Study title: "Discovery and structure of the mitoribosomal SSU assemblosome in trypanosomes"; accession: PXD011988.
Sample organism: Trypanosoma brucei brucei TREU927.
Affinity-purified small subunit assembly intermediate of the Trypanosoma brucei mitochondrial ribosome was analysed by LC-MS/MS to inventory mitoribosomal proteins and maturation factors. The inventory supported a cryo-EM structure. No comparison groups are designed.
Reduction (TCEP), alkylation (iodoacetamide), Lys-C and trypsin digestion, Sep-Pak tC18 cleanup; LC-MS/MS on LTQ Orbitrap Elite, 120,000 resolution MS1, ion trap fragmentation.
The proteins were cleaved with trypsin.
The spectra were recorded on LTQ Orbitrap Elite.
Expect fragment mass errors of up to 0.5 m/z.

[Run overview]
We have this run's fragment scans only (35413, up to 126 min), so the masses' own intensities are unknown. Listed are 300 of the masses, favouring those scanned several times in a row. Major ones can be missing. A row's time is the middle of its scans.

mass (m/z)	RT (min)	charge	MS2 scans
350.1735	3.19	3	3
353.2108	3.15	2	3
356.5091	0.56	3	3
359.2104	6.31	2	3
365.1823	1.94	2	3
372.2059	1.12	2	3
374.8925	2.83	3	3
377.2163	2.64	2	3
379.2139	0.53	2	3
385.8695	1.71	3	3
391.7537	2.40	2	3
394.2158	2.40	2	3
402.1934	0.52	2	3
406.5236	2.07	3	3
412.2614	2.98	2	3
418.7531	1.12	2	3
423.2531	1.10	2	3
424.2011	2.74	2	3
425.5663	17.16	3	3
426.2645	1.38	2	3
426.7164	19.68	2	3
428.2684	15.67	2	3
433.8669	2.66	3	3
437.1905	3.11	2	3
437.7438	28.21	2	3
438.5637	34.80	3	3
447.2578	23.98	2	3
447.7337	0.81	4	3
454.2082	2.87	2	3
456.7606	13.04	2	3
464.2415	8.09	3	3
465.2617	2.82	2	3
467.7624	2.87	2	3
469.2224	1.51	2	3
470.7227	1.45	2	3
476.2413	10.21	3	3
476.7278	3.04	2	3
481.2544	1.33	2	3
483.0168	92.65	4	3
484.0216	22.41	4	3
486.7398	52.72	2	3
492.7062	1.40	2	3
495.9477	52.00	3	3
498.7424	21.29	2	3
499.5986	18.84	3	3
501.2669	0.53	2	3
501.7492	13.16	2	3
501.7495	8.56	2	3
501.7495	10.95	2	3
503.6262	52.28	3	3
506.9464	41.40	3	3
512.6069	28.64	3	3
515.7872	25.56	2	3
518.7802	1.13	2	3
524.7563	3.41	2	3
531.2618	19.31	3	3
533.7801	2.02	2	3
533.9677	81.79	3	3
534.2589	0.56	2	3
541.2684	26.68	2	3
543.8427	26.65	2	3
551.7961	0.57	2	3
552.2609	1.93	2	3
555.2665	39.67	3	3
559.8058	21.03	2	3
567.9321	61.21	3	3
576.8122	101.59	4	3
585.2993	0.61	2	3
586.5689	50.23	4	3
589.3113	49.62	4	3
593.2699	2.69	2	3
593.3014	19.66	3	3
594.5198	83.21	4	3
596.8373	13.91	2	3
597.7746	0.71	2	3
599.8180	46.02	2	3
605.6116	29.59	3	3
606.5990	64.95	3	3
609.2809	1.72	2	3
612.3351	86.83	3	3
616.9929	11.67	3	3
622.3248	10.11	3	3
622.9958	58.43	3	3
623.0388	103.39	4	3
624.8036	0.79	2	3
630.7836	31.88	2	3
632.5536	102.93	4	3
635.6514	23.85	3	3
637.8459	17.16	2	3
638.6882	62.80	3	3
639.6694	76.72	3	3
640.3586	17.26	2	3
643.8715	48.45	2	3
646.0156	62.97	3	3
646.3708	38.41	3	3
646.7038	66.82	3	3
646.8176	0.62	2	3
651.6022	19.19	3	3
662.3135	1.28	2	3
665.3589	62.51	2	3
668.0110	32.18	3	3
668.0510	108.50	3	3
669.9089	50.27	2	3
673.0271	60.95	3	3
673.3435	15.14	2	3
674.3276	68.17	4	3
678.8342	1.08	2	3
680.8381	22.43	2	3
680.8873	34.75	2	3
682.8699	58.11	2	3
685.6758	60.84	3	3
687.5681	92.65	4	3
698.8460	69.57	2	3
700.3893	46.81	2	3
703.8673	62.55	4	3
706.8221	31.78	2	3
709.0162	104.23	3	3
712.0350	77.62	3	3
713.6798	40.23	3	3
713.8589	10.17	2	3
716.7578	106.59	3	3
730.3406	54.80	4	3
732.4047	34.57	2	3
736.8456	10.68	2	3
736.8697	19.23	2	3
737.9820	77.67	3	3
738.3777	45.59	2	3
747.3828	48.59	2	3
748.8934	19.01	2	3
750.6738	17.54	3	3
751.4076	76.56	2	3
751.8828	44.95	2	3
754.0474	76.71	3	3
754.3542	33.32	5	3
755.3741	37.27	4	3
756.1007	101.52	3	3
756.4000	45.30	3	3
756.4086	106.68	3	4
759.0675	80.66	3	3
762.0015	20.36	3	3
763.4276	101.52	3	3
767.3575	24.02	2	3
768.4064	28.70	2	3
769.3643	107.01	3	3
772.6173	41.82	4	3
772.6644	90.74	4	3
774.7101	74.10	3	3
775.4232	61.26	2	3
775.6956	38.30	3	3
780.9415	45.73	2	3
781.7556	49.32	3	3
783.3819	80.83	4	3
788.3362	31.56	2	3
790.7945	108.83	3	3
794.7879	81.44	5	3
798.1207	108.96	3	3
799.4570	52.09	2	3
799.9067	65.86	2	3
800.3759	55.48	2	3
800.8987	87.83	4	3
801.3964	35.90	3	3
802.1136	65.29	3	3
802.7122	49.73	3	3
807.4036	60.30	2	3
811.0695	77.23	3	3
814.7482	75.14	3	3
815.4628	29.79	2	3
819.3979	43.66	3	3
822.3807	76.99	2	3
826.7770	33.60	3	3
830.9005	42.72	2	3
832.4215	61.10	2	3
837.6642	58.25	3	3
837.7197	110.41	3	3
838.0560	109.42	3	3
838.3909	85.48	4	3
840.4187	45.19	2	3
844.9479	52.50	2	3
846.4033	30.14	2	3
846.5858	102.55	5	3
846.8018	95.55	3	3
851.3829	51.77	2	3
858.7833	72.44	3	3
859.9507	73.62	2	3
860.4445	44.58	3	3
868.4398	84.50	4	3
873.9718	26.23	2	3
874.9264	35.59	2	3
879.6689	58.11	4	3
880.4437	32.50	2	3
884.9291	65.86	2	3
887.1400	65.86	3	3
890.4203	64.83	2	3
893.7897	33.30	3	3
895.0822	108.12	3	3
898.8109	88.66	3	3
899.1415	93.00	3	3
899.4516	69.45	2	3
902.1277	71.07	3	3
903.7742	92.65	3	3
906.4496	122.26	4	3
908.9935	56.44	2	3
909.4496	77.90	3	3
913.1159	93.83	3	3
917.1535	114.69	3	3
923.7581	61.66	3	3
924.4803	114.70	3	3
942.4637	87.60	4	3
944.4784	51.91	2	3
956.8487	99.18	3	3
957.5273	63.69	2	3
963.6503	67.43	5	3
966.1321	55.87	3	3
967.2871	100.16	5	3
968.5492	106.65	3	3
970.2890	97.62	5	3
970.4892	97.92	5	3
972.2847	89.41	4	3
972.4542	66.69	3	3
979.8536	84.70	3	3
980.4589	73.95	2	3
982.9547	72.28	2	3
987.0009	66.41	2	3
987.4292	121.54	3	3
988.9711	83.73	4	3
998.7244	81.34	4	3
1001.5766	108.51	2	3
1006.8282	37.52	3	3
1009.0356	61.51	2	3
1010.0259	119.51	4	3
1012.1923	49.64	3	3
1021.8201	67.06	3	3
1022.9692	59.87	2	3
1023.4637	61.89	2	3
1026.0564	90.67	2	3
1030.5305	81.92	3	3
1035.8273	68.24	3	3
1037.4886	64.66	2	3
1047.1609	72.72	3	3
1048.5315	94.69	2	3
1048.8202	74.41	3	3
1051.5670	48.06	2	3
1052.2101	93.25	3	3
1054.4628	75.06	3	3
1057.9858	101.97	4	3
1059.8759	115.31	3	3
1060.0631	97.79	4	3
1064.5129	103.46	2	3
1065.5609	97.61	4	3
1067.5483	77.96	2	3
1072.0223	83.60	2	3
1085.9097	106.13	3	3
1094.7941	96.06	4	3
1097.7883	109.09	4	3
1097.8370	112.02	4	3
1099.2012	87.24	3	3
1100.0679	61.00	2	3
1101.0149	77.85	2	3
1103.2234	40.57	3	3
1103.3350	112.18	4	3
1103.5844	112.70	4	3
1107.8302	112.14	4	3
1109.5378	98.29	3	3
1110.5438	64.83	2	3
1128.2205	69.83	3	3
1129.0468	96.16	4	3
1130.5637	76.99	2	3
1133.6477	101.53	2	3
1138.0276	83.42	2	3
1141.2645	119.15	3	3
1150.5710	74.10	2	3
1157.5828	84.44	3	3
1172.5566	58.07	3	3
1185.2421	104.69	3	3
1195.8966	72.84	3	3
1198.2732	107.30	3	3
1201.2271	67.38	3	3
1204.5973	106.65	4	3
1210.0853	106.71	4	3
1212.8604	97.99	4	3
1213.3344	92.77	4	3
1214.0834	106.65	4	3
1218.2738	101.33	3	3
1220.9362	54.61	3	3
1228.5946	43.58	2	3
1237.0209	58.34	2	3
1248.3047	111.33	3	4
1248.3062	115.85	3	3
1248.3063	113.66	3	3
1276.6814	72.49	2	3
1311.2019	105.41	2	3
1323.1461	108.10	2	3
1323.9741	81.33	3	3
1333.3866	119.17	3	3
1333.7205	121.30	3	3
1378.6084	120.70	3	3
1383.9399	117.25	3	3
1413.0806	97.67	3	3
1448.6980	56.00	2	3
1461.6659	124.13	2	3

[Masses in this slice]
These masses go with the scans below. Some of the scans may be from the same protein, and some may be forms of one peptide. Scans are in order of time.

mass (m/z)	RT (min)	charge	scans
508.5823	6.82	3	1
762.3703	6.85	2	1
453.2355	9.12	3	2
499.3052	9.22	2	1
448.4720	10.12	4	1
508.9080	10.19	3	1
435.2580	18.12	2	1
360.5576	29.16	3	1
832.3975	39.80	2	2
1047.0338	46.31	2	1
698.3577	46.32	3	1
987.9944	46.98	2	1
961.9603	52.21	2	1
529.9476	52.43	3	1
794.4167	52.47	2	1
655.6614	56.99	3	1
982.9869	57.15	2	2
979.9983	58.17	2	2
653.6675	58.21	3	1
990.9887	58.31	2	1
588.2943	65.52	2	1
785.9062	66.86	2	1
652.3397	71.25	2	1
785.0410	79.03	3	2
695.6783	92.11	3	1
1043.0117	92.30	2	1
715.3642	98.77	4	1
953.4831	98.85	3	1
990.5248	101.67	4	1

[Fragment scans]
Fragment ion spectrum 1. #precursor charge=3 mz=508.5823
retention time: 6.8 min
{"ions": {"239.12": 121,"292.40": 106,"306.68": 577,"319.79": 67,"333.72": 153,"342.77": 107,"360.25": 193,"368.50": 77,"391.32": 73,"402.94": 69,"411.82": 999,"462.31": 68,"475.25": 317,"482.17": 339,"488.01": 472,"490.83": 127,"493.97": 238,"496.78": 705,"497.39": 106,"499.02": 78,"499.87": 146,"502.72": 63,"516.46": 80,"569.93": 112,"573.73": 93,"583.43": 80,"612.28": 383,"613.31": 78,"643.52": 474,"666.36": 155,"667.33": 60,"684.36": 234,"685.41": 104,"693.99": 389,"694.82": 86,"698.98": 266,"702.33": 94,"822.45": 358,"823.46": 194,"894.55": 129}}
Marked peaks:
- y3 +ANR, 360.25
- y4 +D, 475.25
- y5 +H, 612.28
- y5²⁺, 306.68
- y7 +PL, 822.45
- y7²⁺, 411.82
- y8²⁺ +T, 462.31
- y10²⁺ +NT, 569.93
- y11²⁺ +F, 643.52
- y12²⁺ +T, 693.99
- b2 +HT, 239.12
- b6, 702.33
- y7-H2O²⁺, 402.94
- b4-H2O, 482.17
- b6-H2O, 684.36
- b6-H2O²⁺, 342.77
- b7-H2O²⁺, 391.32
- b9-H2O²⁺, 516.46
- b12-H2O²⁺, 666.36
- precursor-H2O³⁺, 502.72
- y5 iso1, 613.31
- b6-H2O iso1, 685.41
- y7 iso1, 823.46
Leading candidate: HTFNTTPLHDANR (prob. 99%)
From: Uncharacterized protein (Tb08.4A8.150, Q57UZ6)

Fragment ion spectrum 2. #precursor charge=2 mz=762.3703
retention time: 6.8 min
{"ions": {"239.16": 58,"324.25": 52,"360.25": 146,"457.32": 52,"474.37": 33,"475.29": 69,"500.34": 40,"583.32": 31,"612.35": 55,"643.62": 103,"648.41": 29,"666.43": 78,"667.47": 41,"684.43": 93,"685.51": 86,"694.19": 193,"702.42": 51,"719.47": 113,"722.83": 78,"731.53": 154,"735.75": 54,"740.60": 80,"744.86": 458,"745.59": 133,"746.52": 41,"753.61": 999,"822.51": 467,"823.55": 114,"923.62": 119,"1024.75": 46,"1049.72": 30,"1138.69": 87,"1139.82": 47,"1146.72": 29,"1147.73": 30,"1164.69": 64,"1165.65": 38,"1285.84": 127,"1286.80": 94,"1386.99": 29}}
Same neutral mass as scan 1, in a different charge state and at about the same time. The peaks in common include that scan's b2, b6, y3, y4, y5, y7, y11²⁺ and y12²⁺.
Marked peaks:
- y3 +ANR, 360.25
- y4 +D, 475.29
- y5 +H, 612.35
- y7 +PL, 822.51
- y8 +T, 923.62
- y9 +T, 1024.75
- y10 +N, 1138.69
- y11 +F, 1285.84
- y11²⁺, 643.62
- y12²⁺ +T, 694.19
- b2 +HT, 239.16
- b4 +FN, 500.34
- b6 +TT, 702.42
- b9 +PLH, 1049.72
- b10 +D, 1164.69
- y4-H2O, 457.32
- b5-H2O, 583.32
- b6-H2O, 684.43
- b10-H2O, 1146.72
- b10-NH3, 1147.73
- precursor-H2O²⁺, 753.61
- y7 iso1, 823.55
- y10 iso1, 1139.82
- b10 iso1, 1165.65
- y11 iso1, 1286.80
Leading candidate: HTFNTTPLHDANR (prob. 99%)
From: Uncharacterized protein (Tb08.4A8.150, Q57UZ6)

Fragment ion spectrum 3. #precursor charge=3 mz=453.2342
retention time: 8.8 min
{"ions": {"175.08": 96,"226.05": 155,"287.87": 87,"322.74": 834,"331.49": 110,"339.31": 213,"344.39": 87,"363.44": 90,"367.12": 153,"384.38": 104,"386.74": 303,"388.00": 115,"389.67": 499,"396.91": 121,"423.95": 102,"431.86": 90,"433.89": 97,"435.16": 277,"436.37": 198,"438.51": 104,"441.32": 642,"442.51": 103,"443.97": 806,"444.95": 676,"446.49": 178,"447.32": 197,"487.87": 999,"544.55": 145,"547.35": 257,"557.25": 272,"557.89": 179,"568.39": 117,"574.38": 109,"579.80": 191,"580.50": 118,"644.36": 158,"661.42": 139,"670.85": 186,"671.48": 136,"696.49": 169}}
Marked peaks:
- y1 +R, 175.08
- y5, 547.35
- y6 +P, 644.36
- y6²⁺, 322.74
- y7²⁺ +K, 386.74
- y8²⁺ +D, 443.97
- y9²⁺ +S, 487.87
- y10²⁺ +I, 544.55
- y10³⁺, 363.44
- y11²⁺ +A, 579.80
- b4, 384.38
- precursor-H2O³⁺, 447.32
Leading candidate: QAAISDKPPGSMR (prob. 99%)
From: Uncharacterized protein (Tb11.01.2490, Q383K7)

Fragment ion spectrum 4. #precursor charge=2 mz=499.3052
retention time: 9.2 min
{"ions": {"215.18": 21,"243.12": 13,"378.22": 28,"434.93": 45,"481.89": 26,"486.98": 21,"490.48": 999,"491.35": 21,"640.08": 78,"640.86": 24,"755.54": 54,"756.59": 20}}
Marked peaks:
- y7, 755.54
- y7²⁺, 378.22
- y8²⁺ +I, 434.93
- b2 +EI, 243.12
- a2, 215.18
- precursor-H2O²⁺, 490.48
- y7 iso1, 756.59
Leading candidate: EIGPVNIKK (prob. 90%)
From: Uncharacterized protein (Tb08.4A8.150, Q57UZ6)

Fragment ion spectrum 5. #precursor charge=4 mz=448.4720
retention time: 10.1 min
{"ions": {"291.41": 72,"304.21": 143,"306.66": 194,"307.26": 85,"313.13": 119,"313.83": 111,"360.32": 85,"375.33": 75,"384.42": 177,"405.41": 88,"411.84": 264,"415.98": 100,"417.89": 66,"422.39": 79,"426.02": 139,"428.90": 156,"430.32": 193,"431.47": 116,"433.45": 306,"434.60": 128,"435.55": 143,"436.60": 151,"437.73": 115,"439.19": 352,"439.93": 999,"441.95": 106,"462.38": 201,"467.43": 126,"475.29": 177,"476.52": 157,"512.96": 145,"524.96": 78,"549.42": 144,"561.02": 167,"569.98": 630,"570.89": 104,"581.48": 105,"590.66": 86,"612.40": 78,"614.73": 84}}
Compared with scan 2, this peptide measures about 267.13 Da heavier. The peaks in common include that scan's y3, y4 and y5.
Marked peaks:
- y3 +ANR, 360.32
- y4 +D, 475.29
- y5 +H, 612.40
- y7²⁺ +PL, 411.84
- y8²⁺ +T, 462.38
- y9²⁺ +T, 512.96
- y10²⁺ +N, 569.98
- b6²⁺, 384.42
- b11³⁺, 439.93
- b9-H2O²⁺, 524.96
Leading candidate: [Gln->pyro-Glu]-QRHTFNTTPLHDANR (prob. 99%)
From: Uncharacterized protein (Tb08.4A8.150, Q57UZ6)

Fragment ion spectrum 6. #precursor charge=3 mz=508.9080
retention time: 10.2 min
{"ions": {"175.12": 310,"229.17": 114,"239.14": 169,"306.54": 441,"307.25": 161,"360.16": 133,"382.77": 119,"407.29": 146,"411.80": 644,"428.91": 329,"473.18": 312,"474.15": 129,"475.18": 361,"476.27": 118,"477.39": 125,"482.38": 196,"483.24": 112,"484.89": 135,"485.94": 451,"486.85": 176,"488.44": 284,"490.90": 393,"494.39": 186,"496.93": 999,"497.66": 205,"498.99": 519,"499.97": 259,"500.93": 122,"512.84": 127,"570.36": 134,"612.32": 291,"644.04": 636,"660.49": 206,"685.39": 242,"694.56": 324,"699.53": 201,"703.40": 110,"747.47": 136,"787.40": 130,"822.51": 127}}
Compared with scan 2, this peptide measures about 0.98 Da heavier. The peaks in common include that scan's b2, y3, y4, y5, y7, y11²⁺ and y12²⁺.
Marked peaks:
- y1 +R, 175.12
- y3 +AN, 360.16
- y4 +D, 475.18
- y5 +H, 612.32
- y7 +PL, 822.51
- y7²⁺, 411.80
- y9²⁺ +TT, 512.84
- y10²⁺ +N[Deamidated], 570.36
- y11²⁺ +F, 644.04
- y12²⁺ +T, 694.56
- b2 +HT, 239.14
- b6, 703.40
- y12-H2O²⁺ or b6-H2O, 685.39
- y4 iso1, 476.27
Leading candidate: HTFN[Deamidated]TTPLHDANR (prob. 98%)
From: Uncharacterized protein (Tb08.4A8.150, Q57UZ6)

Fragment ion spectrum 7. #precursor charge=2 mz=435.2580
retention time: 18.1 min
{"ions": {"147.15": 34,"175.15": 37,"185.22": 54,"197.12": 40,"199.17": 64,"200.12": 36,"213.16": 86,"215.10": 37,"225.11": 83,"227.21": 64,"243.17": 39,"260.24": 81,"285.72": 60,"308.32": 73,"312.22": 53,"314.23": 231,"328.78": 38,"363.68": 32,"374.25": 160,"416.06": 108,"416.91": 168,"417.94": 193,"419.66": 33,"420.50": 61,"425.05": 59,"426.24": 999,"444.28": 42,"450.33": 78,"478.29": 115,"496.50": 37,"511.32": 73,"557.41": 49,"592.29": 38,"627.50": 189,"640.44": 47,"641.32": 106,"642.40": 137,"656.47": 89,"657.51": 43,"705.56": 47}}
Marked peaks:
- y1 +K, 147.15
- y2 +I, 260.24
- y3 +N, 374.25
- y5²⁺ +PV, 285.72
- y6 +G, 627.50
- y6²⁺, 314.23
- b5, 496.50
- b2-H2O, 225.11
- b5-H2O, 478.29
- b6-H2O, 592.29
- b7-H2O, 705.56
- a2, 215.10
- precursor-H2O²⁺, 426.24
Leading candidate: EIGPVNIK (prob. 95%)
From: Uncharacterized protein (Tb08.4A8.150, Q57UZ6)

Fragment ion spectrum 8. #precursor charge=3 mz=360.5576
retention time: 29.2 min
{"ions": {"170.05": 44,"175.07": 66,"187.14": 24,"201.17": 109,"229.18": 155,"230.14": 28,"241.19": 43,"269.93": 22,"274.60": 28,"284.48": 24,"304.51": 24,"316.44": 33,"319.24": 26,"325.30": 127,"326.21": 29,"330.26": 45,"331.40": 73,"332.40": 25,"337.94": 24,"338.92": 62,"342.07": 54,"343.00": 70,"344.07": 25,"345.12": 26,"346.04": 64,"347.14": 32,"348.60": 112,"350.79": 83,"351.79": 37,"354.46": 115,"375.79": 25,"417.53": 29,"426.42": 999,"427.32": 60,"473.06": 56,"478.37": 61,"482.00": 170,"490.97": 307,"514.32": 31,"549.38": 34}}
Marked peaks:
- y1 +R, 175.07
- y7²⁺, 426.42
- y8²⁺ +E, 490.97
- b2 +VE, 229.18
- b3 +T, 330.26
- y8-H2O²⁺, 482.00
- a2 or y3²⁺, 201.17
Leading candidate: VETLVHLLR (prob. 99%)
From: Uncharacterized protein (Tb11.01.2490, Q383K7)

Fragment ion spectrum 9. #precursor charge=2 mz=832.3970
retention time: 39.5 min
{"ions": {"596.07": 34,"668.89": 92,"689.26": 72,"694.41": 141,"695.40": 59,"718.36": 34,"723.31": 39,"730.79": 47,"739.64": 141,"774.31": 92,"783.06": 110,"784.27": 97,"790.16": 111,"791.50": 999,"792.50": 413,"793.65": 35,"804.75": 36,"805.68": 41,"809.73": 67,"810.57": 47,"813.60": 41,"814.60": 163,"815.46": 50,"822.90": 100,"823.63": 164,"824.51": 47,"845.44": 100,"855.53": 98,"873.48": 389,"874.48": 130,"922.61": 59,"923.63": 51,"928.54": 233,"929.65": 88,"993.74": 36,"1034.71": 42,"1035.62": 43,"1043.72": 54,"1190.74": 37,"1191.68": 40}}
Marked peaks:
- y5, 694.41
- y6 +P, 791.50
- y7 +H, 928.54
- y9 +FD, 1190.74
- y12²⁺ +TGE, 739.64
- y13²⁺ +S, 783.06
- b8, 873.48
- b7-H2O, 718.36
- a8, 845.44
- precursor-H2O²⁺, 823.63
- y5 iso1, 695.40
- y6 iso1, 792.50
- b8 iso1, 874.48
- y7 iso1, 929.65
Leading candidate: VSTGEFDHPPFQFR (prob. 99%)
From: Uncharacterized protein (Tb08.4A8.150, Q57UZ6)

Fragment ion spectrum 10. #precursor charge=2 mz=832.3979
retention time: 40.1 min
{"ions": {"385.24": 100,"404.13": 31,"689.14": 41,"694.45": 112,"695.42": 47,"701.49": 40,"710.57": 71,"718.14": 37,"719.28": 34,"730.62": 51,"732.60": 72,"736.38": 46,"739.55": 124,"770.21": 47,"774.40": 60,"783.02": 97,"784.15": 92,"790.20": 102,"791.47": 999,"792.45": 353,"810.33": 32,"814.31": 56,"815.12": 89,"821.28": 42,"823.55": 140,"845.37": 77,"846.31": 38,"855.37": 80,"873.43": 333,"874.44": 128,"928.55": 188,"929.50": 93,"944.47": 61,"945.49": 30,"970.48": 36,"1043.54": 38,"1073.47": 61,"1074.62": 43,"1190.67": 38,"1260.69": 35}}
The same precursor as scan 9. The peaks in common include that scan's b8, y5, y6, y7, y9, y12²⁺ and y13²⁺.
Marked peaks:
- y5, 694.45
- y6 +P, 791.47
- y7 +H, 928.55
- y8 +D, 1043.54
- y9 +F, 1190.67
- y11²⁺ +GE, 689.14
- y12²⁺ +T, 739.55
- y13²⁺ +S, 783.02
- b7, 736.38
- b8 +H, 873.43
- b9 +P, 970.48
- b8-H2O, 855.37
- a8, 845.37
- precursor-H2O²⁺, 823.55
- y5 iso1, 695.42
- y6 iso1, 792.45
- b8 iso1, 874.44
- y7 iso1, 929.50
Leading candidate: VSTGEFDHPPFQFR (prob. 99%)
From: Uncharacterized protein (Tb08.4A8.150, Q57UZ6)

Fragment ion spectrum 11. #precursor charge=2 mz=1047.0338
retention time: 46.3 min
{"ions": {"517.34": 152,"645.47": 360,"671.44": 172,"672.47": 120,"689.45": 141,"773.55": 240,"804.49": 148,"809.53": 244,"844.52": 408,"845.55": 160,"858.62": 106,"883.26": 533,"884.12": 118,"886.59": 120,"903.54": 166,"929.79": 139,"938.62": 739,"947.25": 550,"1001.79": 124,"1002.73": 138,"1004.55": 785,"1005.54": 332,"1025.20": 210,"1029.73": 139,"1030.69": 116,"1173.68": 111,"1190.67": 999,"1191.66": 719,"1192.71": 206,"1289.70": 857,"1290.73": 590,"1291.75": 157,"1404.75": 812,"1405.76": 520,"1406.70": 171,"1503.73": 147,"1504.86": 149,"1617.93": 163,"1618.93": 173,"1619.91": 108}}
Marked peaks:
- y4, 517.34
- y5 +Q, 645.47
- y6 +Q, 773.55
- y7 +A, 844.52
- y8 +C[Carbamidomethyl], 1004.55
- y9 +W, 1190.67
- y10 +V, 1289.70
- y11 +D, 1404.75
- y12 +V, 1503.73
- y13 +N, 1617.93
- y13²⁺, 809.53
- y14²⁺ +F, 883.26
- y15²⁺ +Q, 947.25
- b6, 689.45
- b7 +D, 804.49
- b8 +V, 903.54
- y9-NH3, 1173.68
- b6-H2O, 671.44
- y7 iso1, 845.55
- y8 iso1, 1005.54
- y9 iso1, 1191.66
- y10 iso1, 1290.73
- y11 iso1, 1405.76
- y12 iso1, 1504.86
- y13 iso1, 1618.93
Leading candidate: TVQFNVDVWC[Carbamidomethyl]AQQTLRK (prob. 99%)
From: Uncharacterized protein (Tb08.4A8.150, Q57UZ6)

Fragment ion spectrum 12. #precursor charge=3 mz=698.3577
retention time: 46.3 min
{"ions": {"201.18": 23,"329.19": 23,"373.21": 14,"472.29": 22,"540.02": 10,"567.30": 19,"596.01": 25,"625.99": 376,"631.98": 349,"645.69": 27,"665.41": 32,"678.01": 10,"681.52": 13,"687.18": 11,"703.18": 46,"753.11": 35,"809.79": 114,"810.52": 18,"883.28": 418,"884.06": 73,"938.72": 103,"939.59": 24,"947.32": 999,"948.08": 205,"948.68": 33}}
Same neutral mass as scan 11, in a different charge state and at about the same time. Shared peaks include that scan's y13²⁺, y14²⁺ and y15²⁺.
Marked peaks:
- y9²⁺, 596.01
- y11²⁺ +DV, 703.18
- y13²⁺ +NV, 809.79
- y14²⁺ +F, 883.28
- y15²⁺ +Q, 947.32
- y15³⁺, 631.98
- b2 +TV, 201.18
- b3 +Q, 329.19
Leading candidate: TVQFNVDVWC[Carbamidomethyl]AQQTLRK (prob. 90%)
From: Uncharacterized protein (Tb08.4A8.150, Q57UZ6)

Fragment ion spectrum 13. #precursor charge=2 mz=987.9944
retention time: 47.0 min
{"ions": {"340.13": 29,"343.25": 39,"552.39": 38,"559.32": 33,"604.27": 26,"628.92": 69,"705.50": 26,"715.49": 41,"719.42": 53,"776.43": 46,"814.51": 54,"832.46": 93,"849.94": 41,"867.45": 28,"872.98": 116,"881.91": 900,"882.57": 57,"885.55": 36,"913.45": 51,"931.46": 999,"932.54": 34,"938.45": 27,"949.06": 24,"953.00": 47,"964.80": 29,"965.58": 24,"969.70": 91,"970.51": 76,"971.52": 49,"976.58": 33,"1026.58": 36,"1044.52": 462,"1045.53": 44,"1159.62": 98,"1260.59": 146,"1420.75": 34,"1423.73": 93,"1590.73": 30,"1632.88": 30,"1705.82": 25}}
Marked peaks:
- y3 +PAR, 343.25
- y5 +TD, 559.32
- y8 +PQM[Oxidation], 931.46
- y9 +I, 1044.52
- y10 +D, 1159.62
- y11 +T, 1260.59
- y12 +Y, 1423.73
- y15²⁺ +PEL, 881.91
- y16²⁺ +I, 938.45
- b5, 552.39
- b6 +Y, 715.49
- b14, 1632.88
- y15-H2O²⁺, 872.98
- y8 iso1, 932.54
- y9 iso1, 1045.53
Leading candidate: VIPELYTDIPQM[Oxidation]TDPAR (prob. 99%)
From: Uncharacterized protein (Tb08.4A8.150, Q57UZ6)

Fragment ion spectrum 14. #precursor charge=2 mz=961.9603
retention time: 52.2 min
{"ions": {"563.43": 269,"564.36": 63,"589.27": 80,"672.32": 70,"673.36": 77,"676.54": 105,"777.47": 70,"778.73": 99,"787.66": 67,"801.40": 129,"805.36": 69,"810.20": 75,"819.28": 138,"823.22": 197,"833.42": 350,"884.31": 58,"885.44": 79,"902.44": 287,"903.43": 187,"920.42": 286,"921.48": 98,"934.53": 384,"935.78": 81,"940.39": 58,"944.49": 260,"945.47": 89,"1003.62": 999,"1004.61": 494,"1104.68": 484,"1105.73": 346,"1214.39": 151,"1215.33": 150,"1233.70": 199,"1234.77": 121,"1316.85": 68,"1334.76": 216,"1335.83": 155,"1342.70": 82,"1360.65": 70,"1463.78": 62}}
Marked peaks:
- y4, 563.43
- y5 +L, 676.54
- y6 +T, 777.47
- y8 +PE, 1003.62
- y9 +T, 1104.68
- y10 +E, 1233.70
- y11 +T, 1334.76
- b5, 589.27
- b7 +TE, 819.28
- b8 +T, 920.42
- b12, 1360.65
- y11-H2O, 1316.85
- y13-H2O²⁺, 787.66
- b6-H2O, 672.32
- b6-NH3, 673.36
- b7-H2O, 801.40
- b8-H2O, 902.44
- b12-H2O, 1342.70
- y4 iso1, 564.36
- b8 iso1, 921.48
- y8 iso1, 1004.61
- y9 iso1, 1105.73
- y10 iso1, 1234.77
- y11 iso1, 1335.83
Leading candidate: MEAEQTETPETLFQLR (prob. 90%)
From: Uncharacterized protein (Tb11.01.2490, Q383K7)

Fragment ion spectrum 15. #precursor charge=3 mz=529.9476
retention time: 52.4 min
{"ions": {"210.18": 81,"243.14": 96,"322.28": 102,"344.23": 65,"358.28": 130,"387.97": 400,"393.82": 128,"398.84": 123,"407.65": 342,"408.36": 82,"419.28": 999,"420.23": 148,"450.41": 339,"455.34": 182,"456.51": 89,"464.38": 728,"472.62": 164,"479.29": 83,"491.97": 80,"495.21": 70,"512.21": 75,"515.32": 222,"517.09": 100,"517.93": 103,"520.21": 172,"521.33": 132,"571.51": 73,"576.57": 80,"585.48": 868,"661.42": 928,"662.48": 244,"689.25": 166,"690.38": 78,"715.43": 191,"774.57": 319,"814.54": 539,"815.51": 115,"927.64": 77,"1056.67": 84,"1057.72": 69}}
Marked peaks:
- y2 +FR, 322.28
- y3 +P, 419.28
- y3²⁺, 210.18
- y5 +EI, 661.42
- y6 +I, 774.57
- y6²⁺, 387.97
- b5, 715.43
- b5²⁺, 358.28
- b6 +V, 814.54
- b6²⁺, 407.65
- b7 +I, 927.64
- b7²⁺, 464.38
- b8 +E, 1056.67
- b9²⁺ +I, 585.48
- y4-NH3, 515.32
- b6-H2O²⁺, 398.84
- b7-H2O²⁺, 455.34
- b9-H2O²⁺, 576.57
- y3 iso1, 420.23
- y5 iso1, 662.48
- b6 iso1, 815.51
- b8 iso1, 1057.72
Leading candidate: QRDWEVIEIPFR (prob. 99%)
From: Uncharacterized protein (Tb08.4A8.150, Q57UZ6)

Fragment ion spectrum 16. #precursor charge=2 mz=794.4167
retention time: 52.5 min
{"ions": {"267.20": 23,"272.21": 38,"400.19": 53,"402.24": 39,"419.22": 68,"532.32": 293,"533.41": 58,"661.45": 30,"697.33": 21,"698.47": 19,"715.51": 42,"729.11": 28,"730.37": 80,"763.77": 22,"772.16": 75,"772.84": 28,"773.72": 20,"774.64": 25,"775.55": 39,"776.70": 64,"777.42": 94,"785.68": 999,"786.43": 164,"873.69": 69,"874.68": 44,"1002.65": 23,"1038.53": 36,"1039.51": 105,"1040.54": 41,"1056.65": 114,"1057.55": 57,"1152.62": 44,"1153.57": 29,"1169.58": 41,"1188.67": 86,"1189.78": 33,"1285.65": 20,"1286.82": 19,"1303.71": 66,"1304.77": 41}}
Same neutral mass as scan 15, at another charge and at about the same time. Shared peaks include that scan's b8, y3 and y5.
Marked peaks:
- y3 +PFR, 419.22
- y4 +I, 532.32
- y5 +E, 661.45
- y7 +VI, 873.69
- y8 +E, 1002.65
- y9 +W, 1188.67
- y10 +D, 1303.71
- y11²⁺ +R, 730.37
- b3 +QRD, 400.19
- b8, 1056.65
- b9 +I, 1169.58
- y3-NH3, 402.24
- y10-H2O, 1285.65
- b2-H2O, 267.20
- b5-H2O, 697.33
- b8-H2O, 1038.53
- b8-NH3, 1039.51
- b9-NH3, 1152.62
- precursor-H2O²⁺, 785.68
- y4 iso1, 533.41
- y7 iso1, 874.68
- b8-NH3 iso1, 1040.54
- b8 iso1, 1057.55
- b9-NH3 iso1, 1153.57
- y9 iso1, 1189.78
- y10-H2O iso1, 1286.82
- y10 iso1, 1304.77
Leading candidate: QRDWEVIEIPFR (prob. 99%)
From: Uncharacterized protein (Tb08.4A8.150, Q57UZ6)

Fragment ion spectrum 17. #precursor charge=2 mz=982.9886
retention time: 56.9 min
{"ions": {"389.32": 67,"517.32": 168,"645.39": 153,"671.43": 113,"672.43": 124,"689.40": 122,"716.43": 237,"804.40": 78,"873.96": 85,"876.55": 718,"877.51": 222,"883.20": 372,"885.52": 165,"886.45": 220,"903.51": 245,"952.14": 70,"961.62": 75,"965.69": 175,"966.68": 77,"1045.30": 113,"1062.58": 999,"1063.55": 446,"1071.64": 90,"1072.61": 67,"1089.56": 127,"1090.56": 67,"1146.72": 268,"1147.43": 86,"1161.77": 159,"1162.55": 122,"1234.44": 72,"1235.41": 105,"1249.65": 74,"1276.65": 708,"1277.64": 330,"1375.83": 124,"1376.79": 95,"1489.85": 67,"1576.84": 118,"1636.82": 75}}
Compared with scan 11, the neutral mass is about 128.09 Da lighter. The peaks in common include that scan's b6, b7 and b8. Moved by the same mass: that scan's y4 to 389.32 (y3 here), y5 to 517.32 (y4 here), y6 to 645.39 (y5 here), y7 to 716.43 (y6 here), y8 to 876.55 (y7 here).
Marked peaks:
- y3 +TLR, 389.32
- y4 +Q, 517.32
- y5 +Q, 645.39
- y6 +A, 716.43
- y7 +C[Carbamidomethyl], 876.55
- y8 +W, 1062.58
- y9 +V, 1161.77
- y10 +D, 1276.65
- y11 +V, 1375.83
- y12 +N, 1489.85
- y13 +F, 1636.82
- y14²⁺ +Q, 883.20
- b6, 689.40
- b7 +D, 804.40
- b8 +V, 903.51
- b9 +W, 1089.56
- b10 +C[Carbamidomethyl], 1249.65
- b13 +AQQ, 1576.84
- y14-H2O²⁺, 873.96
- b6-H2O, 671.43
- b6-NH3, 672.43
- b8-H2O, 885.52
- b8-NH3, 886.45
- b9-H2O, 1071.64
- y7 iso1, 877.51
- y8 iso1, 1063.55
- b9 iso1, 1090.56
- y10 iso1, 1277.64
- y11 iso1, 1376.79
Leading candidate: TVQFNVDVWC[Carbamidomethyl]AQQTLR (prob. 99%)
From: Uncharacterized protein (Tb08.4A8.150, Q57UZ6)

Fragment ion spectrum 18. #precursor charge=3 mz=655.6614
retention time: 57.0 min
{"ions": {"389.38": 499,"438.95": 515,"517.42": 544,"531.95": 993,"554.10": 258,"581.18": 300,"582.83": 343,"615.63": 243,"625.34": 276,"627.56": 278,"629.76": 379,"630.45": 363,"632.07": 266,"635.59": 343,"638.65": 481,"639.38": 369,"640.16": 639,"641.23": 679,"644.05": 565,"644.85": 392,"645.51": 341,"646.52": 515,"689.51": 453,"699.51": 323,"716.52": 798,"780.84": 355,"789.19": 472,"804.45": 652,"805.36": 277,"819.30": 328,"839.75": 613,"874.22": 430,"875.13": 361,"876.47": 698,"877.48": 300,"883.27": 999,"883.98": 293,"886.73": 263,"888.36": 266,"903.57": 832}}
The same neutral mass as scan 17, in a different charge state and at about the same time. Shared peaks include scan 17's b7, b8, y3, y4, y5, y6, y7 and y14²⁺.
Marked peaks:
- y3 +TLR, 389.38
- y4 +Q, 517.42
- y5 +Q, 645.51
- y6 +A, 716.52
- y7 +C[Carbamidomethyl], 876.47
- y8²⁺ +W, 531.95
- y9²⁺ +V, 581.18
- y13²⁺, 819.30
- y14²⁺ +Q, 883.27
- b6, 689.51
- b7 +D, 804.45
- b8 +V, 903.57
- b10²⁺ +WC[Carbamidomethyl], 625.34
- b13²⁺ +AQQ, 789.19
- b14²⁺ +T, 839.75
- b7 iso1, 805.36
- y7 iso1, 877.48
Leading candidate: TVQFNVDVWC[Carbamidomethyl]AQQTLR (prob. 99%)
From: Uncharacterized protein (Tb08.4A8.150, Q57UZ6)

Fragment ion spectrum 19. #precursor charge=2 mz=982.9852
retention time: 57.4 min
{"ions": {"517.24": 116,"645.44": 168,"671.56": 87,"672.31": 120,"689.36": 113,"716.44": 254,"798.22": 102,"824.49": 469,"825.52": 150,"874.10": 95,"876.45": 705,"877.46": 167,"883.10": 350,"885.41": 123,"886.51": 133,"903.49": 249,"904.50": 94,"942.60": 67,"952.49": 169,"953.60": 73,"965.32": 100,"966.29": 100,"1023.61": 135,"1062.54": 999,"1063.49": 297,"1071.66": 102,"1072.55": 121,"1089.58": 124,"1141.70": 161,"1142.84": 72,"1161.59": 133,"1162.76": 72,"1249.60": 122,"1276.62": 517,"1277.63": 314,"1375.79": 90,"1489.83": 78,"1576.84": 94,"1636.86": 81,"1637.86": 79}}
Same neutral mass as scan 18, in a different charge state and at about the same time. Recurring here: scan 18's b6, b8, y4, y5, y6, y7 and y14²⁺.
Marked peaks:
- y4, 517.24
- y5 +Q, 645.44
- y6 +A, 716.44
- y7 +C[Carbamidomethyl], 876.45
- y8 +W, 1062.54
- y9 +V, 1161.59
- y10 +D, 1276.62
- y11 +V, 1375.79
- y12 +N, 1489.83
- y13 +F, 1636.86
- y14²⁺ +Q, 883.10
- b6, 689.36
- b8 +DV, 903.49
- b9 +W, 1089.58
- b10 +C[Carbamidomethyl], 1249.60
- b13 +AQQ, 1576.84
- y14-H2O²⁺, 874.10
- b6-NH3, 672.31
- b8-H2O, 885.41
- b8-NH3, 886.51
- b9-NH3, 1072.55
- y7 iso1, 877.46
- b8 iso1, 904.50
- y8 iso1, 1063.49
- y9 iso1, 1162.76
- y10 iso1, 1277.63
- y13 iso1, 1637.86
Leading candidate: TVQFNVDVWC[Carbamidomethyl]AQQTLR (prob. 99%)
From: Uncharacterized protein (Tb08.4A8.150, Q57UZ6)

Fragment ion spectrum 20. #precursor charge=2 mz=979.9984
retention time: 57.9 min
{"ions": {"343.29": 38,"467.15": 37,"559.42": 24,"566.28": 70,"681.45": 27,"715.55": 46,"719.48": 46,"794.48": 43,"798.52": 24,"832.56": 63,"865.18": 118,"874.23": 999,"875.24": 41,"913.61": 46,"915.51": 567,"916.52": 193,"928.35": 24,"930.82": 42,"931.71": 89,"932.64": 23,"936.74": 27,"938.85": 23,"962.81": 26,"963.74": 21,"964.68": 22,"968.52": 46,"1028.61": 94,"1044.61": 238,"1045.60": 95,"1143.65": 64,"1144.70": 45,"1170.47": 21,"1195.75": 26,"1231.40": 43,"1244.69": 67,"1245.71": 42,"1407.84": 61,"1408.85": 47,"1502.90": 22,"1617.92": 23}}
Relative to scan 13, this peptide measures about 15.99 Da lighter. The peaks in common include that scan's b6, y3 and y5. Moved by the same mass: that scan's y8 to 915.51, y9 to 1028.61, y10 to 1143.65, y11 to 1244.69, y12 to 1407.84.
Marked peaks:
- y3 +PAR, 343.29
- y5 +TD, 559.42
- y8 +PQM, 915.51
- y9 +I, 1028.61
- y10 +D, 1143.65
- y11 +T, 1244.69
- y12 +Y, 1407.84
- y15²⁺ +PEL, 874.23
- b6, 715.55
- b8 +TD, 931.71
- b9 +I, 1044.61
- y13-H2O, 1502.90
- y15-H2O²⁺, 865.18
- b7-H2O, 798.52
- b8-H2O, 913.61
- y8 iso1, 916.52
- b8 iso1, 932.64
- b9 iso1, 1045.60
- y10 iso1, 1144.70
- y11 iso1, 1245.71
- y12 iso1, 1408.85
Leading candidate: VIPELYTDIPQMTDPAR (prob. 99%)
From: Uncharacterized protein (Tb08.4A8.150, Q57UZ6)

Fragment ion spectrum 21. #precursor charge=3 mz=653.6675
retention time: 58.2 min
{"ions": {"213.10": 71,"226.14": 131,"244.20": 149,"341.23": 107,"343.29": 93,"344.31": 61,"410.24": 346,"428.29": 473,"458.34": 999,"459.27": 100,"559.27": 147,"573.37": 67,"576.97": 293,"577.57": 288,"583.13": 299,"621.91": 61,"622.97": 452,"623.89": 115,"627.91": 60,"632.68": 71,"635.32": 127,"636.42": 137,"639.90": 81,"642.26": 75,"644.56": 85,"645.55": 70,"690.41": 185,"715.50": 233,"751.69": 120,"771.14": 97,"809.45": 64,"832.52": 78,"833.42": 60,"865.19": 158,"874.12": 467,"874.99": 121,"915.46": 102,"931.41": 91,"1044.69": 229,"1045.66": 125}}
The same neutral mass as scan 20, in a different charge state and at about the same time. The peaks in common include that scan's b6, b8, b9, y3, y5, y8 and y15²⁺.
Marked peaks:
- y3 +PAR, 343.29
- y4 +D, 458.34
- y5 +T, 559.27
- y6 +M, 690.41
- y8 +PQ, 915.46
- y11²⁺ +TDI, 622.97
- y15²⁺, 874.12
- b2 +VI, 213.10
- b6, 715.50
- b8 +TD, 931.41
- b9 +I, 1044.69
- b11²⁺ +PQ, 635.32
- b13²⁺ +MT, 751.69
- y15-H2O²⁺, 865.19
- y4 iso1, 459.27
- b9 iso1, 1045.66
Leading candidate: VIPELYTDIPQMTDPAR (prob. 99%)
From: Uncharacterized protein (Tb08.4A8.150, Q57UZ6)

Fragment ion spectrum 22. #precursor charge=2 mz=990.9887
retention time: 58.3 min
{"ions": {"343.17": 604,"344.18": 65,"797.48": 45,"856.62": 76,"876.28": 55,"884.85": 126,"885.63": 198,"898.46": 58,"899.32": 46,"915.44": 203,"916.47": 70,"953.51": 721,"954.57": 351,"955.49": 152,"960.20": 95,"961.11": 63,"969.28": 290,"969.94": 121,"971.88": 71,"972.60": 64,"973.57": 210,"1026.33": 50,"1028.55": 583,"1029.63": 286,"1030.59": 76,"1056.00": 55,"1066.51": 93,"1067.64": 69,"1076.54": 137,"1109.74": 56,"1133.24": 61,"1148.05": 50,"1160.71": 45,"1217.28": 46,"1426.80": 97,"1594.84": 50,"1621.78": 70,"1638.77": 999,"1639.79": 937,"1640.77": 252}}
Marked peaks:
- y3 +PAR, 343.17
- y8, 915.44
- y9 +I, 1028.55
- y15²⁺, 884.85
- b8, 953.51
- b9 +I, 1066.51
- b14, 1638.77
- y8-NH3, 898.46
- b14-NH3, 1621.78
- y8 iso1, 916.47
- b8 iso1, 954.57
- y9 iso1, 1029.63
- b9 iso1, 1067.64
- b14 iso1, 1639.79
Leading candidate: VIPELYTDIPQMTDPAR and a sodium ion in place of a proton (+21.982 Da), position not fixed by the fragments (prob. 40%) or another sequence or form (prob. 60%)
From: Uncharacterized protein (Tb08.4A8.150, Q57UZ6), if the peptide is right

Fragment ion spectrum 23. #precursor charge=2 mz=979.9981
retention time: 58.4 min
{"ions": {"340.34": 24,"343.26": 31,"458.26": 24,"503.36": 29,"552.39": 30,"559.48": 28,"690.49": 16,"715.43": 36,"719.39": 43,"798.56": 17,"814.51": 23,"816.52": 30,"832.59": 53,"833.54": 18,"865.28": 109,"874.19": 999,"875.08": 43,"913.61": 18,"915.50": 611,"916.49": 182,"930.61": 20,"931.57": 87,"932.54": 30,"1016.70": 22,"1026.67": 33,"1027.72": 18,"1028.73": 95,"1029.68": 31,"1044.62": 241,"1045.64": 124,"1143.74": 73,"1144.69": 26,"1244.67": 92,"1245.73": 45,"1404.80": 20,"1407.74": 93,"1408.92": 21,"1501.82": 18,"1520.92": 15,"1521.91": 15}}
The same precursor as scan 20. Recurring here: scan 20's y3, y5, y8, y9, y10, y11, y12 and y15²⁺.
Marked peaks:
- y3 +PAR, 343.26
- y4 +D, 458.26
- y5 +T, 559.48
- y6 +M, 690.49
- y8 +PQ, 915.50
- y9 +I, 1028.73
- y10 +D, 1143.74
- y11 +T, 1244.67
- y12 +Y, 1407.74
- y15²⁺ +PEL, 874.19
- y16²⁺ +I, 930.61
- b5, 552.39
- b6 +Y, 715.43
- b7 +T, 816.52
- b8 +D, 931.57
- b9 +I, 1044.62
- b13, 1501.82
- y15-H2O²⁺, 865.28
- b7-H2O, 798.56
- b8-H2O, 913.61
- b9-H2O, 1026.67
- a9, 1016.70
- y8 iso1, 916.49
- b8 iso1, 932.54
- b9-H2O iso1, 1027.72
- y9 iso1, 1029.68
- b9 iso1, 1045.64
- y10 iso1, 1144.69
- y11 iso1, 1245.73
- y12 iso1, 1408.92
Leading candidate: VIPELYTDIPQMTDPAR (prob. 99%)
From: Uncharacterized protein (Tb08.4A8.150, Q57UZ6)

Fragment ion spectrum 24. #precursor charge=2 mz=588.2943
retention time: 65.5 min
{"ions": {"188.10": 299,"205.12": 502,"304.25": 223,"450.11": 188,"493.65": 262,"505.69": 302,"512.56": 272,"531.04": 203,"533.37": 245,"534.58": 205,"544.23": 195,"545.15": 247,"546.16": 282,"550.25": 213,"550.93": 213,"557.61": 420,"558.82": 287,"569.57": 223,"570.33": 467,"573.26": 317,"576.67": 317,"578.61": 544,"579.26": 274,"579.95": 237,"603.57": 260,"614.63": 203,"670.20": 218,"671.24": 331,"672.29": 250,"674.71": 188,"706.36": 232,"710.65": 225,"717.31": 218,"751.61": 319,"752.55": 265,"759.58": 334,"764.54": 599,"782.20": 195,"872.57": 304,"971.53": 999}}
Marked peaks:
- y1 +W, 205.12
- y2 +V, 304.25
- y4 +EI, 546.16
- y5 +G, 603.57
- b5, 573.26
- b7 +GE, 759.58
- b8 +I, 872.57
- b9 +V, 971.53
- precursor-H2O²⁺, 579.26
Leading candidate: LLC[Carbamidomethyl]DAGEIVW (prob. 75%) or another sequence or form (prob. 25%)
From: Uncharacterized protein (Tb11.01.2490, Q383K7), if the peptide is right

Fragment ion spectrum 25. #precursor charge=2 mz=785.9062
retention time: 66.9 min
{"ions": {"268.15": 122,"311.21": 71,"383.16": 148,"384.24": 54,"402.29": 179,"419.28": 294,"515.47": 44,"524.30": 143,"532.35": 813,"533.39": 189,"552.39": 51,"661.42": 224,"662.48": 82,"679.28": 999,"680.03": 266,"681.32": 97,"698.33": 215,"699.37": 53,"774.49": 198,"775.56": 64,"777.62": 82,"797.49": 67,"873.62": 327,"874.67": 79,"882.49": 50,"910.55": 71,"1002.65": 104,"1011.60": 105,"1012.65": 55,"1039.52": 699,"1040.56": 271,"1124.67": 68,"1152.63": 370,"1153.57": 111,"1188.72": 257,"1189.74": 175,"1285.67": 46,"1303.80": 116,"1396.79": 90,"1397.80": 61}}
Against scan 16, the neutral mass is about 17.02 Da lighter. Shared peaks include that scan's y3, y4, y5, y7, y8, y9 and y10. Shifted by that mass: scan 16's b3 to 383.16, b8 to 1039.52, b9 to 1152.63.
Marked peaks:
- y3 +PFR, 419.28
- y4 +I, 532.35
- y5 +E, 661.42
- y6 +I, 774.49
- y7 +V, 873.62
- y8 +E, 1002.65
- y9 +W, 1188.72
- y10 +D, 1303.80
- b2 +[Gln->pyro-Glu]-QR, 268.15
- b3 +D, 383.16
- b5 +WE, 698.33
- b6 +V, 797.49
- b7 +I, 910.55
- b8 +E, 1039.52
- b9 +I, 1152.63
- b11 +PF, 1396.79
- y3-NH3, 402.29
- y4-NH3, 515.47
- y10-H2O, 1285.67
- b4-NH3, 552.39
- b5-NH3, 681.32
- a7, 882.49
- a9, 1124.67
- b3 iso1, 384.24
- y4 iso1, 533.39
- y5 iso1, 662.48
- b5 iso1, 699.37
- y6 iso1, 775.56
- y7 iso1, 874.67
- b8 iso1, 1040.56
- b9 iso1, 1153.57
- y9 iso1, 1189.74
- b11 iso1, 1397.80
Leading candidate: [Gln->pyro-Glu]-QRDWEVIEIPFR (prob. 99%)
From: Uncharacterized protein (Tb08.4A8.150, Q57UZ6)

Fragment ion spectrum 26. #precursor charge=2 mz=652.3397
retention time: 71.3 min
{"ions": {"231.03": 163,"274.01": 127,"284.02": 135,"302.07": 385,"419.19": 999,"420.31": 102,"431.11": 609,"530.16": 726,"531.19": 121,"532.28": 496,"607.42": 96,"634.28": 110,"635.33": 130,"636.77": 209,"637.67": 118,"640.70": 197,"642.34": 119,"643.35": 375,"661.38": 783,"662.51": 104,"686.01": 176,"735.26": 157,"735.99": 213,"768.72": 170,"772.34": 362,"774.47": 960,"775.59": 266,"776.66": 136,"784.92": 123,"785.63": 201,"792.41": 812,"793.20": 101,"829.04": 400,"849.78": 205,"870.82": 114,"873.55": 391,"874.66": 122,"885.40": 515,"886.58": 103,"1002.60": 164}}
Against scan 16, this peptide measures about 284.15 Da lighter. Recurring here: scan 16's y3, y4, y5, y7 and y8. Moved by the same mass: scan 16's b8 to 772.34 (b6 here), b9 to 885.40 (b7 here).
Marked peaks:
- y3 +PFR, 419.19
- y4 +I, 532.28
- y5 +E, 661.38
- y6 +I, 774.47
- y7 +V, 873.55
- y8 +E, 1002.60
- b2 +DW, 302.07
- b3 +E, 431.11
- b4 +V, 530.16
- b6 +IE, 772.34
- b7 +I, 885.40
- b2-H2O, 284.02
- a2, 274.01
- precursor-H2O²⁺, 643.35
- y3 iso1, 420.31
- b4 iso1, 531.19
- y5 iso1, 662.51
- y6 iso1, 775.59
- y7 iso1, 874.66
- b7 iso1, 886.58
Leading candidate: DWEVIEIPFR (prob. 99%)
From: Uncharacterized protein (Tb08.4A8.150, Q57UZ6)

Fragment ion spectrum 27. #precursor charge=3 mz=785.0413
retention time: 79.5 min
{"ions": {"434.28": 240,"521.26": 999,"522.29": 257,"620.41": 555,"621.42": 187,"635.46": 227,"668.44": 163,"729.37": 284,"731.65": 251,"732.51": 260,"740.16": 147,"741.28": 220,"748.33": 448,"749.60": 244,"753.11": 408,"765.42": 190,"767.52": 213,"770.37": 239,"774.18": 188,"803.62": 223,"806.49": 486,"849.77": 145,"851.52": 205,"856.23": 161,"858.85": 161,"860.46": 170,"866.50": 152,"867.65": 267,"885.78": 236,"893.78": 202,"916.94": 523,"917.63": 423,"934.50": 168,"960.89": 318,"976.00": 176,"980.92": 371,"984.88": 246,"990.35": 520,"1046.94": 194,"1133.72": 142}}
Marked peaks:
- y9, 1133.72
- b7, 860.46
- b18²⁺, 1046.94
- b6-H2O, 729.37
- b17-H2O²⁺, 980.92
- y17²⁺ or b17²⁺, 990.35
Leading candidate: EFPNMKISDTGSVFDFYIDK (prob. 40%) or another sequence or form (prob. 60%)
From: Dynein heavy chain, putative (Tb11.02.0760, Q386I6), if the peptide is right

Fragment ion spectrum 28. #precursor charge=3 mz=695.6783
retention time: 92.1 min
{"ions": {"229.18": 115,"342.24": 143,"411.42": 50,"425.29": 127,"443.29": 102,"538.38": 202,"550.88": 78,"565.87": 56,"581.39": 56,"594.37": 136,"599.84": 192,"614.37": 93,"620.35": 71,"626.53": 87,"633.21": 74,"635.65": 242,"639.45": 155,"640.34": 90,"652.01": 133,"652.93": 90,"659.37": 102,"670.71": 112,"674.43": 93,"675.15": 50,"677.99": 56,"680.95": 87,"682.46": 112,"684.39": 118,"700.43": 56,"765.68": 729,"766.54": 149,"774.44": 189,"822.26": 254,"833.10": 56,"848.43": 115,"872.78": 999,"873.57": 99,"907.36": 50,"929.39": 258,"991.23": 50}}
Marked peaks:
- y3 +SYR, 425.29
- y5 +LT, 639.45
- y9²⁺, 599.84
- y10²⁺ +A, 635.65
- y12²⁺ +ME, 765.68
- y14²⁺ +TI, 872.78
- y15²⁺ +L, 929.39
- b2 +DL, 229.18
- b3 +L, 342.24
- b4 +T, 443.29
- y10-H2O²⁺, 626.53
- b5-H2O, 538.38
- y13²⁺ or b14-H2O²⁺, 822.26
Leading candidate: DLLTIMEAVC[Carbamidomethyl]YHLTSYR (prob. 99%)
From: Uncharacterized protein (Tb11.01.2490, Q383K7)

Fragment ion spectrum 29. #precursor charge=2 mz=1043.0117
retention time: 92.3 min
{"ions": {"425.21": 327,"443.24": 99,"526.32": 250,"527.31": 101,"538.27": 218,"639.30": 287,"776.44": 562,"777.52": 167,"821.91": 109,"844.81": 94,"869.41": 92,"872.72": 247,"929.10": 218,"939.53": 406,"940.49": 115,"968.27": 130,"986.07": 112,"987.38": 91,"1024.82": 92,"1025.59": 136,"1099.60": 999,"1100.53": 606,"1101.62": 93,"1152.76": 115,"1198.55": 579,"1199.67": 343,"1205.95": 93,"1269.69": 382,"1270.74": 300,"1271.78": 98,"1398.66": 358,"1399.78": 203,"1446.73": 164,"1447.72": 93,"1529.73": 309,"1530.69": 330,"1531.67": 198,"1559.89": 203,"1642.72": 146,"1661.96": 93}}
The same neutral mass as scan 28, in a different charge state and at about the same time. Recurring here: scan 28's b4, y3, y5, y14²⁺ and y15²⁺.
Marked peaks:
- y3 +SYR, 425.21
- y4 +T, 526.32
- y5 +L, 639.30
- y6 +H, 776.44
- y7 +Y, 939.53
- y8 +C[Carbamidomethyl], 1099.60
- y9 +V, 1198.55
- y10 +A, 1269.69
- y11 +E, 1398.66
- y12 +M, 1529.73
- y14²⁺ +TI, 872.72
- y15²⁺ +L, 929.10
- b4, 443.24
- b12, 1446.73
- b13 +L, 1559.89
- b5-H2O, 538.27
- b8-H2O, 869.41
- y13²⁺ or b14-H2O²⁺, 821.91
- y13 or b14-H2O, 1642.72
- y4 iso1, 527.31
- y6 iso1, 777.52
- y7 iso1, 940.49
- y8 iso1, 1100.53
- y9 iso1, 1199.67
- y10 iso1, 1270.74
- y11 iso1, 1399.78
- b12 iso1, 1447.72
- y12 iso1, 1530.69
Leading candidate: DLLTIMEAVC[Carbamidomethyl]YHLTSYR (prob. 99%)
From: Uncharacterized protein (Tb11.01.2490, Q383K7)

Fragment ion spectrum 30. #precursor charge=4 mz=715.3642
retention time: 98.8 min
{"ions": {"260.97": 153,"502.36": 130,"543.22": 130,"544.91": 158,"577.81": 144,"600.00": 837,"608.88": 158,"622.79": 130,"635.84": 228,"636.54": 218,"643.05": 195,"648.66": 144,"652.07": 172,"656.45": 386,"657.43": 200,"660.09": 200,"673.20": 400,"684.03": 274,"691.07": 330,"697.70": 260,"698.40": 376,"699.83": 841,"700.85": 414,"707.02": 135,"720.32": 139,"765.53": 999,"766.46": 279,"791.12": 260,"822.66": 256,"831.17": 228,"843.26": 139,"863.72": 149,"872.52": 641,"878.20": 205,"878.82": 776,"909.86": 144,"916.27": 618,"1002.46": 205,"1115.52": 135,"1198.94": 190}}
Against scan 28, this peptide measures about 773.41 Da heavier. Recurring here: that scan's y12²⁺ and y14²⁺. Moved by the same mass: scan 28's b2 to 1002.46 (b8 here), b3 to 1115.52 (b9 here).
Marked peaks:
- y11²⁺, 699.83
- y12²⁺ +M, 765.53
- y14²⁺ +TI, 872.52
- y19³⁺, 791.12
- y21³⁺ +FD, 878.20
- y22³⁺ +L, 916.27
- b8, 1002.46
- b9 +L, 1115.52
- b10²⁺ +T, 608.88
- b14²⁺, 831.17
- b11-H2O²⁺, 656.45
Leading candidate: ILFDERDLLTIMEAVC[Carbamidomethyl]YHLTSYR (prob. 90%)
From: Uncharacterized protein (Tb11.01.2490, Q383K7)

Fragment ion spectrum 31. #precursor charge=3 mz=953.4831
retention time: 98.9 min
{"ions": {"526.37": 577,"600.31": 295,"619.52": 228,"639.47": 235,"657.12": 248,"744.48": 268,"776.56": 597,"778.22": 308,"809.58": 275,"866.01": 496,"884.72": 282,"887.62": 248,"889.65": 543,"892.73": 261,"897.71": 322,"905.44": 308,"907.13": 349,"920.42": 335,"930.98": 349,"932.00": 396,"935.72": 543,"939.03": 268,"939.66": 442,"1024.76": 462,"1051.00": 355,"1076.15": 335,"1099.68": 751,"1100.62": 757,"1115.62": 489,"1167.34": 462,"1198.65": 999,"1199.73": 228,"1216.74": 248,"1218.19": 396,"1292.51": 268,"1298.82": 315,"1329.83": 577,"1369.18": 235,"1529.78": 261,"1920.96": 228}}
Relative to scan 28, this peptide measures about 773.41 Da heavier. Recurring here: that scan's y5. Shifted by that mass: scan 28's b3 to 1115.62 (b9 here), b4 to 1216.74 (b10 here), y3 to 1198.65 (y9 here).
Marked peaks:
- y4, 526.37
- y5 +L, 639.47
- y6 +H, 776.56
- y7 +Y, 939.66
- y8 +C[Carbamidomethyl], 1099.68
- y9 +V, 1198.65
- y12 +MEA, 1529.78
- b7, 889.65
- b9 +LL, 1115.62
- b10 +T, 1216.74
- b11 +I, 1329.83
- b19²⁺, 1167.34
- y9 iso1, 1199.73
Leading candidate: ILFDERDLLTIMEAVC[Carbamidomethyl]YHLTSYR (prob. 90%)
From: Uncharacterized protein (Tb11.01.2490, Q383K7)

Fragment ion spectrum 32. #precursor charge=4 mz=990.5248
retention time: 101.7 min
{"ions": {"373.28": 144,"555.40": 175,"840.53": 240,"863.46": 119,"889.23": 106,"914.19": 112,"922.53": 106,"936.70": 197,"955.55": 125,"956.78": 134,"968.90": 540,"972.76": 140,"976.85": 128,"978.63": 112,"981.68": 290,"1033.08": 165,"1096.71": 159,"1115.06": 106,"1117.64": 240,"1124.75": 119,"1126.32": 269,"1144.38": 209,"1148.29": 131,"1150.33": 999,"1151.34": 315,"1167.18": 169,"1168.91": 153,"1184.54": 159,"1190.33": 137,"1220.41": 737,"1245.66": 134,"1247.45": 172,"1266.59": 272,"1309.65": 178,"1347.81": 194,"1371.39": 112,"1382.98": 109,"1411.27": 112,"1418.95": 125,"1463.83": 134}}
Marked peaks: -
Leading candidate: no confident match

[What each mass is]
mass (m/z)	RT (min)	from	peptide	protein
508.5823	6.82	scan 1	HTFNTTPLHDANR	Tb08.4A8.150
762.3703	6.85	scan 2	HTFNTTPLHDANR	Tb08.4A8.150
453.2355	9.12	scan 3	QAAISDKPPGSMR	Uncharacterized protein (Q383K7)
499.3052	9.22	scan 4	EIGPVNIKK	Tb08.4A8.150
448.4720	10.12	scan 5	[Gln->pyro-Glu]-QRHTFNTTPLHDANR	Tb08.4A8.150
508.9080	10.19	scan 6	HTFN[Deamidated]TTPLHDANR	Tb08.4A8.150
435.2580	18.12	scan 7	EIGPVNIK	Tb08.4A8.150
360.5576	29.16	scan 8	VETLVHLLR	Uncharacterized protein (Q383K7)
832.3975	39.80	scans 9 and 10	VSTGEFDHPPFQFR	Tb08.4A8.150
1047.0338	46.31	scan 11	TVQFNVDVWC[Carbamidomethyl]AQQTLRK	Tb08.4A8.150
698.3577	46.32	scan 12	TVQFNVDVWC[Carbamidomethyl]AQQTLRK	Tb08.4A8.150
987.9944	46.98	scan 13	VIPELYTDIPQM[Oxidation]TDPAR	Tb08.4A8.150
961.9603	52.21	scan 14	MEAEQTETPETLFQLR	Uncharacterized protein (Q383K7)
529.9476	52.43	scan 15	QRDWEVIEIPFR	Tb08.4A8.150
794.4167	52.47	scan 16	QRDWEVIEIPFR	Tb08.4A8.150
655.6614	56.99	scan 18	TVQFNVDVWC[Carbamidomethyl]AQQTLR	Tb08.4A8.150
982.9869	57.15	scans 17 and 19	TVQFNVDVWC[Carbamidomethyl]AQQTLR	Tb08.4A8.150
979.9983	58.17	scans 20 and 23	VIPELYTDIPQMTDPAR	Tb08.4A8.150
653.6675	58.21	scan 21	VIPELYTDIPQMTDPAR	Tb08.4A8.150
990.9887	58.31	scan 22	VIPELYTDIPQMTDPAR with a sodium ion in place of a proton (+21.982 Da); the site is not settled (only a guess)	Tb08.4A8.150, if the peptide is right
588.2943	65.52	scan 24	LLC[Carbamidomethyl]DAGEIVW (uncertain)	Uncharacterized protein (Q383K7), if the peptide is right
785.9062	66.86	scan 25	[Gln->pyro-Glu]-QRDWEVIEIPFR	Tb08.4A8.150
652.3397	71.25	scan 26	DWEVIEIPFR	Tb08.4A8.150
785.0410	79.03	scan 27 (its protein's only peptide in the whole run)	EFPNMKISDTGSVFDFYIDK (only a guess)	Dynein heavy chain, putative (Q386I6), if the peptide is right (rests on one peptide)
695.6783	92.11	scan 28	DLLTIMEAVC[Carbamidomethyl]YHLTSYR	Uncharacterized protein (Q383K7)
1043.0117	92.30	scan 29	DLLTIMEAVC[Carbamidomethyl]YHLTSYR	Uncharacterized protein (Q383K7)
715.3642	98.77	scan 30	ILFDERDLLTIMEAVC[Carbamidomethyl]YHLTSYR	Uncharacterized protein (Q383K7)
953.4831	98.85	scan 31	ILFDERDLLTIMEAVC[Carbamidomethyl]YHLTSYR	Uncharacterized protein (Q383K7)
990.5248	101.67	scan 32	unknown	-

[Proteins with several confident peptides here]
- Scans 1, 2, 4, 5, 6, 7, 9, 10, 11, 12, 13, 15, 16, 17, 18, 19, 20, 21, 23, 25 and 26: 10 peptides of Uncharacterized protein (Tb08.4A8.150, Q57UZ6). These scans cover residues 24-52, 62-70, 81-97, 101-112 and 121-137 of its 183 residues. Scan 22 may belong here too.
- Scans 3, 8, 14, 28, 29, 30 and 31: 5 peptides of Uncharacterized protein (Tb11.01.2490, Q383K7). These scans cover residues 791-812, 822-844 and 893-908 of its 918 residues. Scan 24 may belong here too.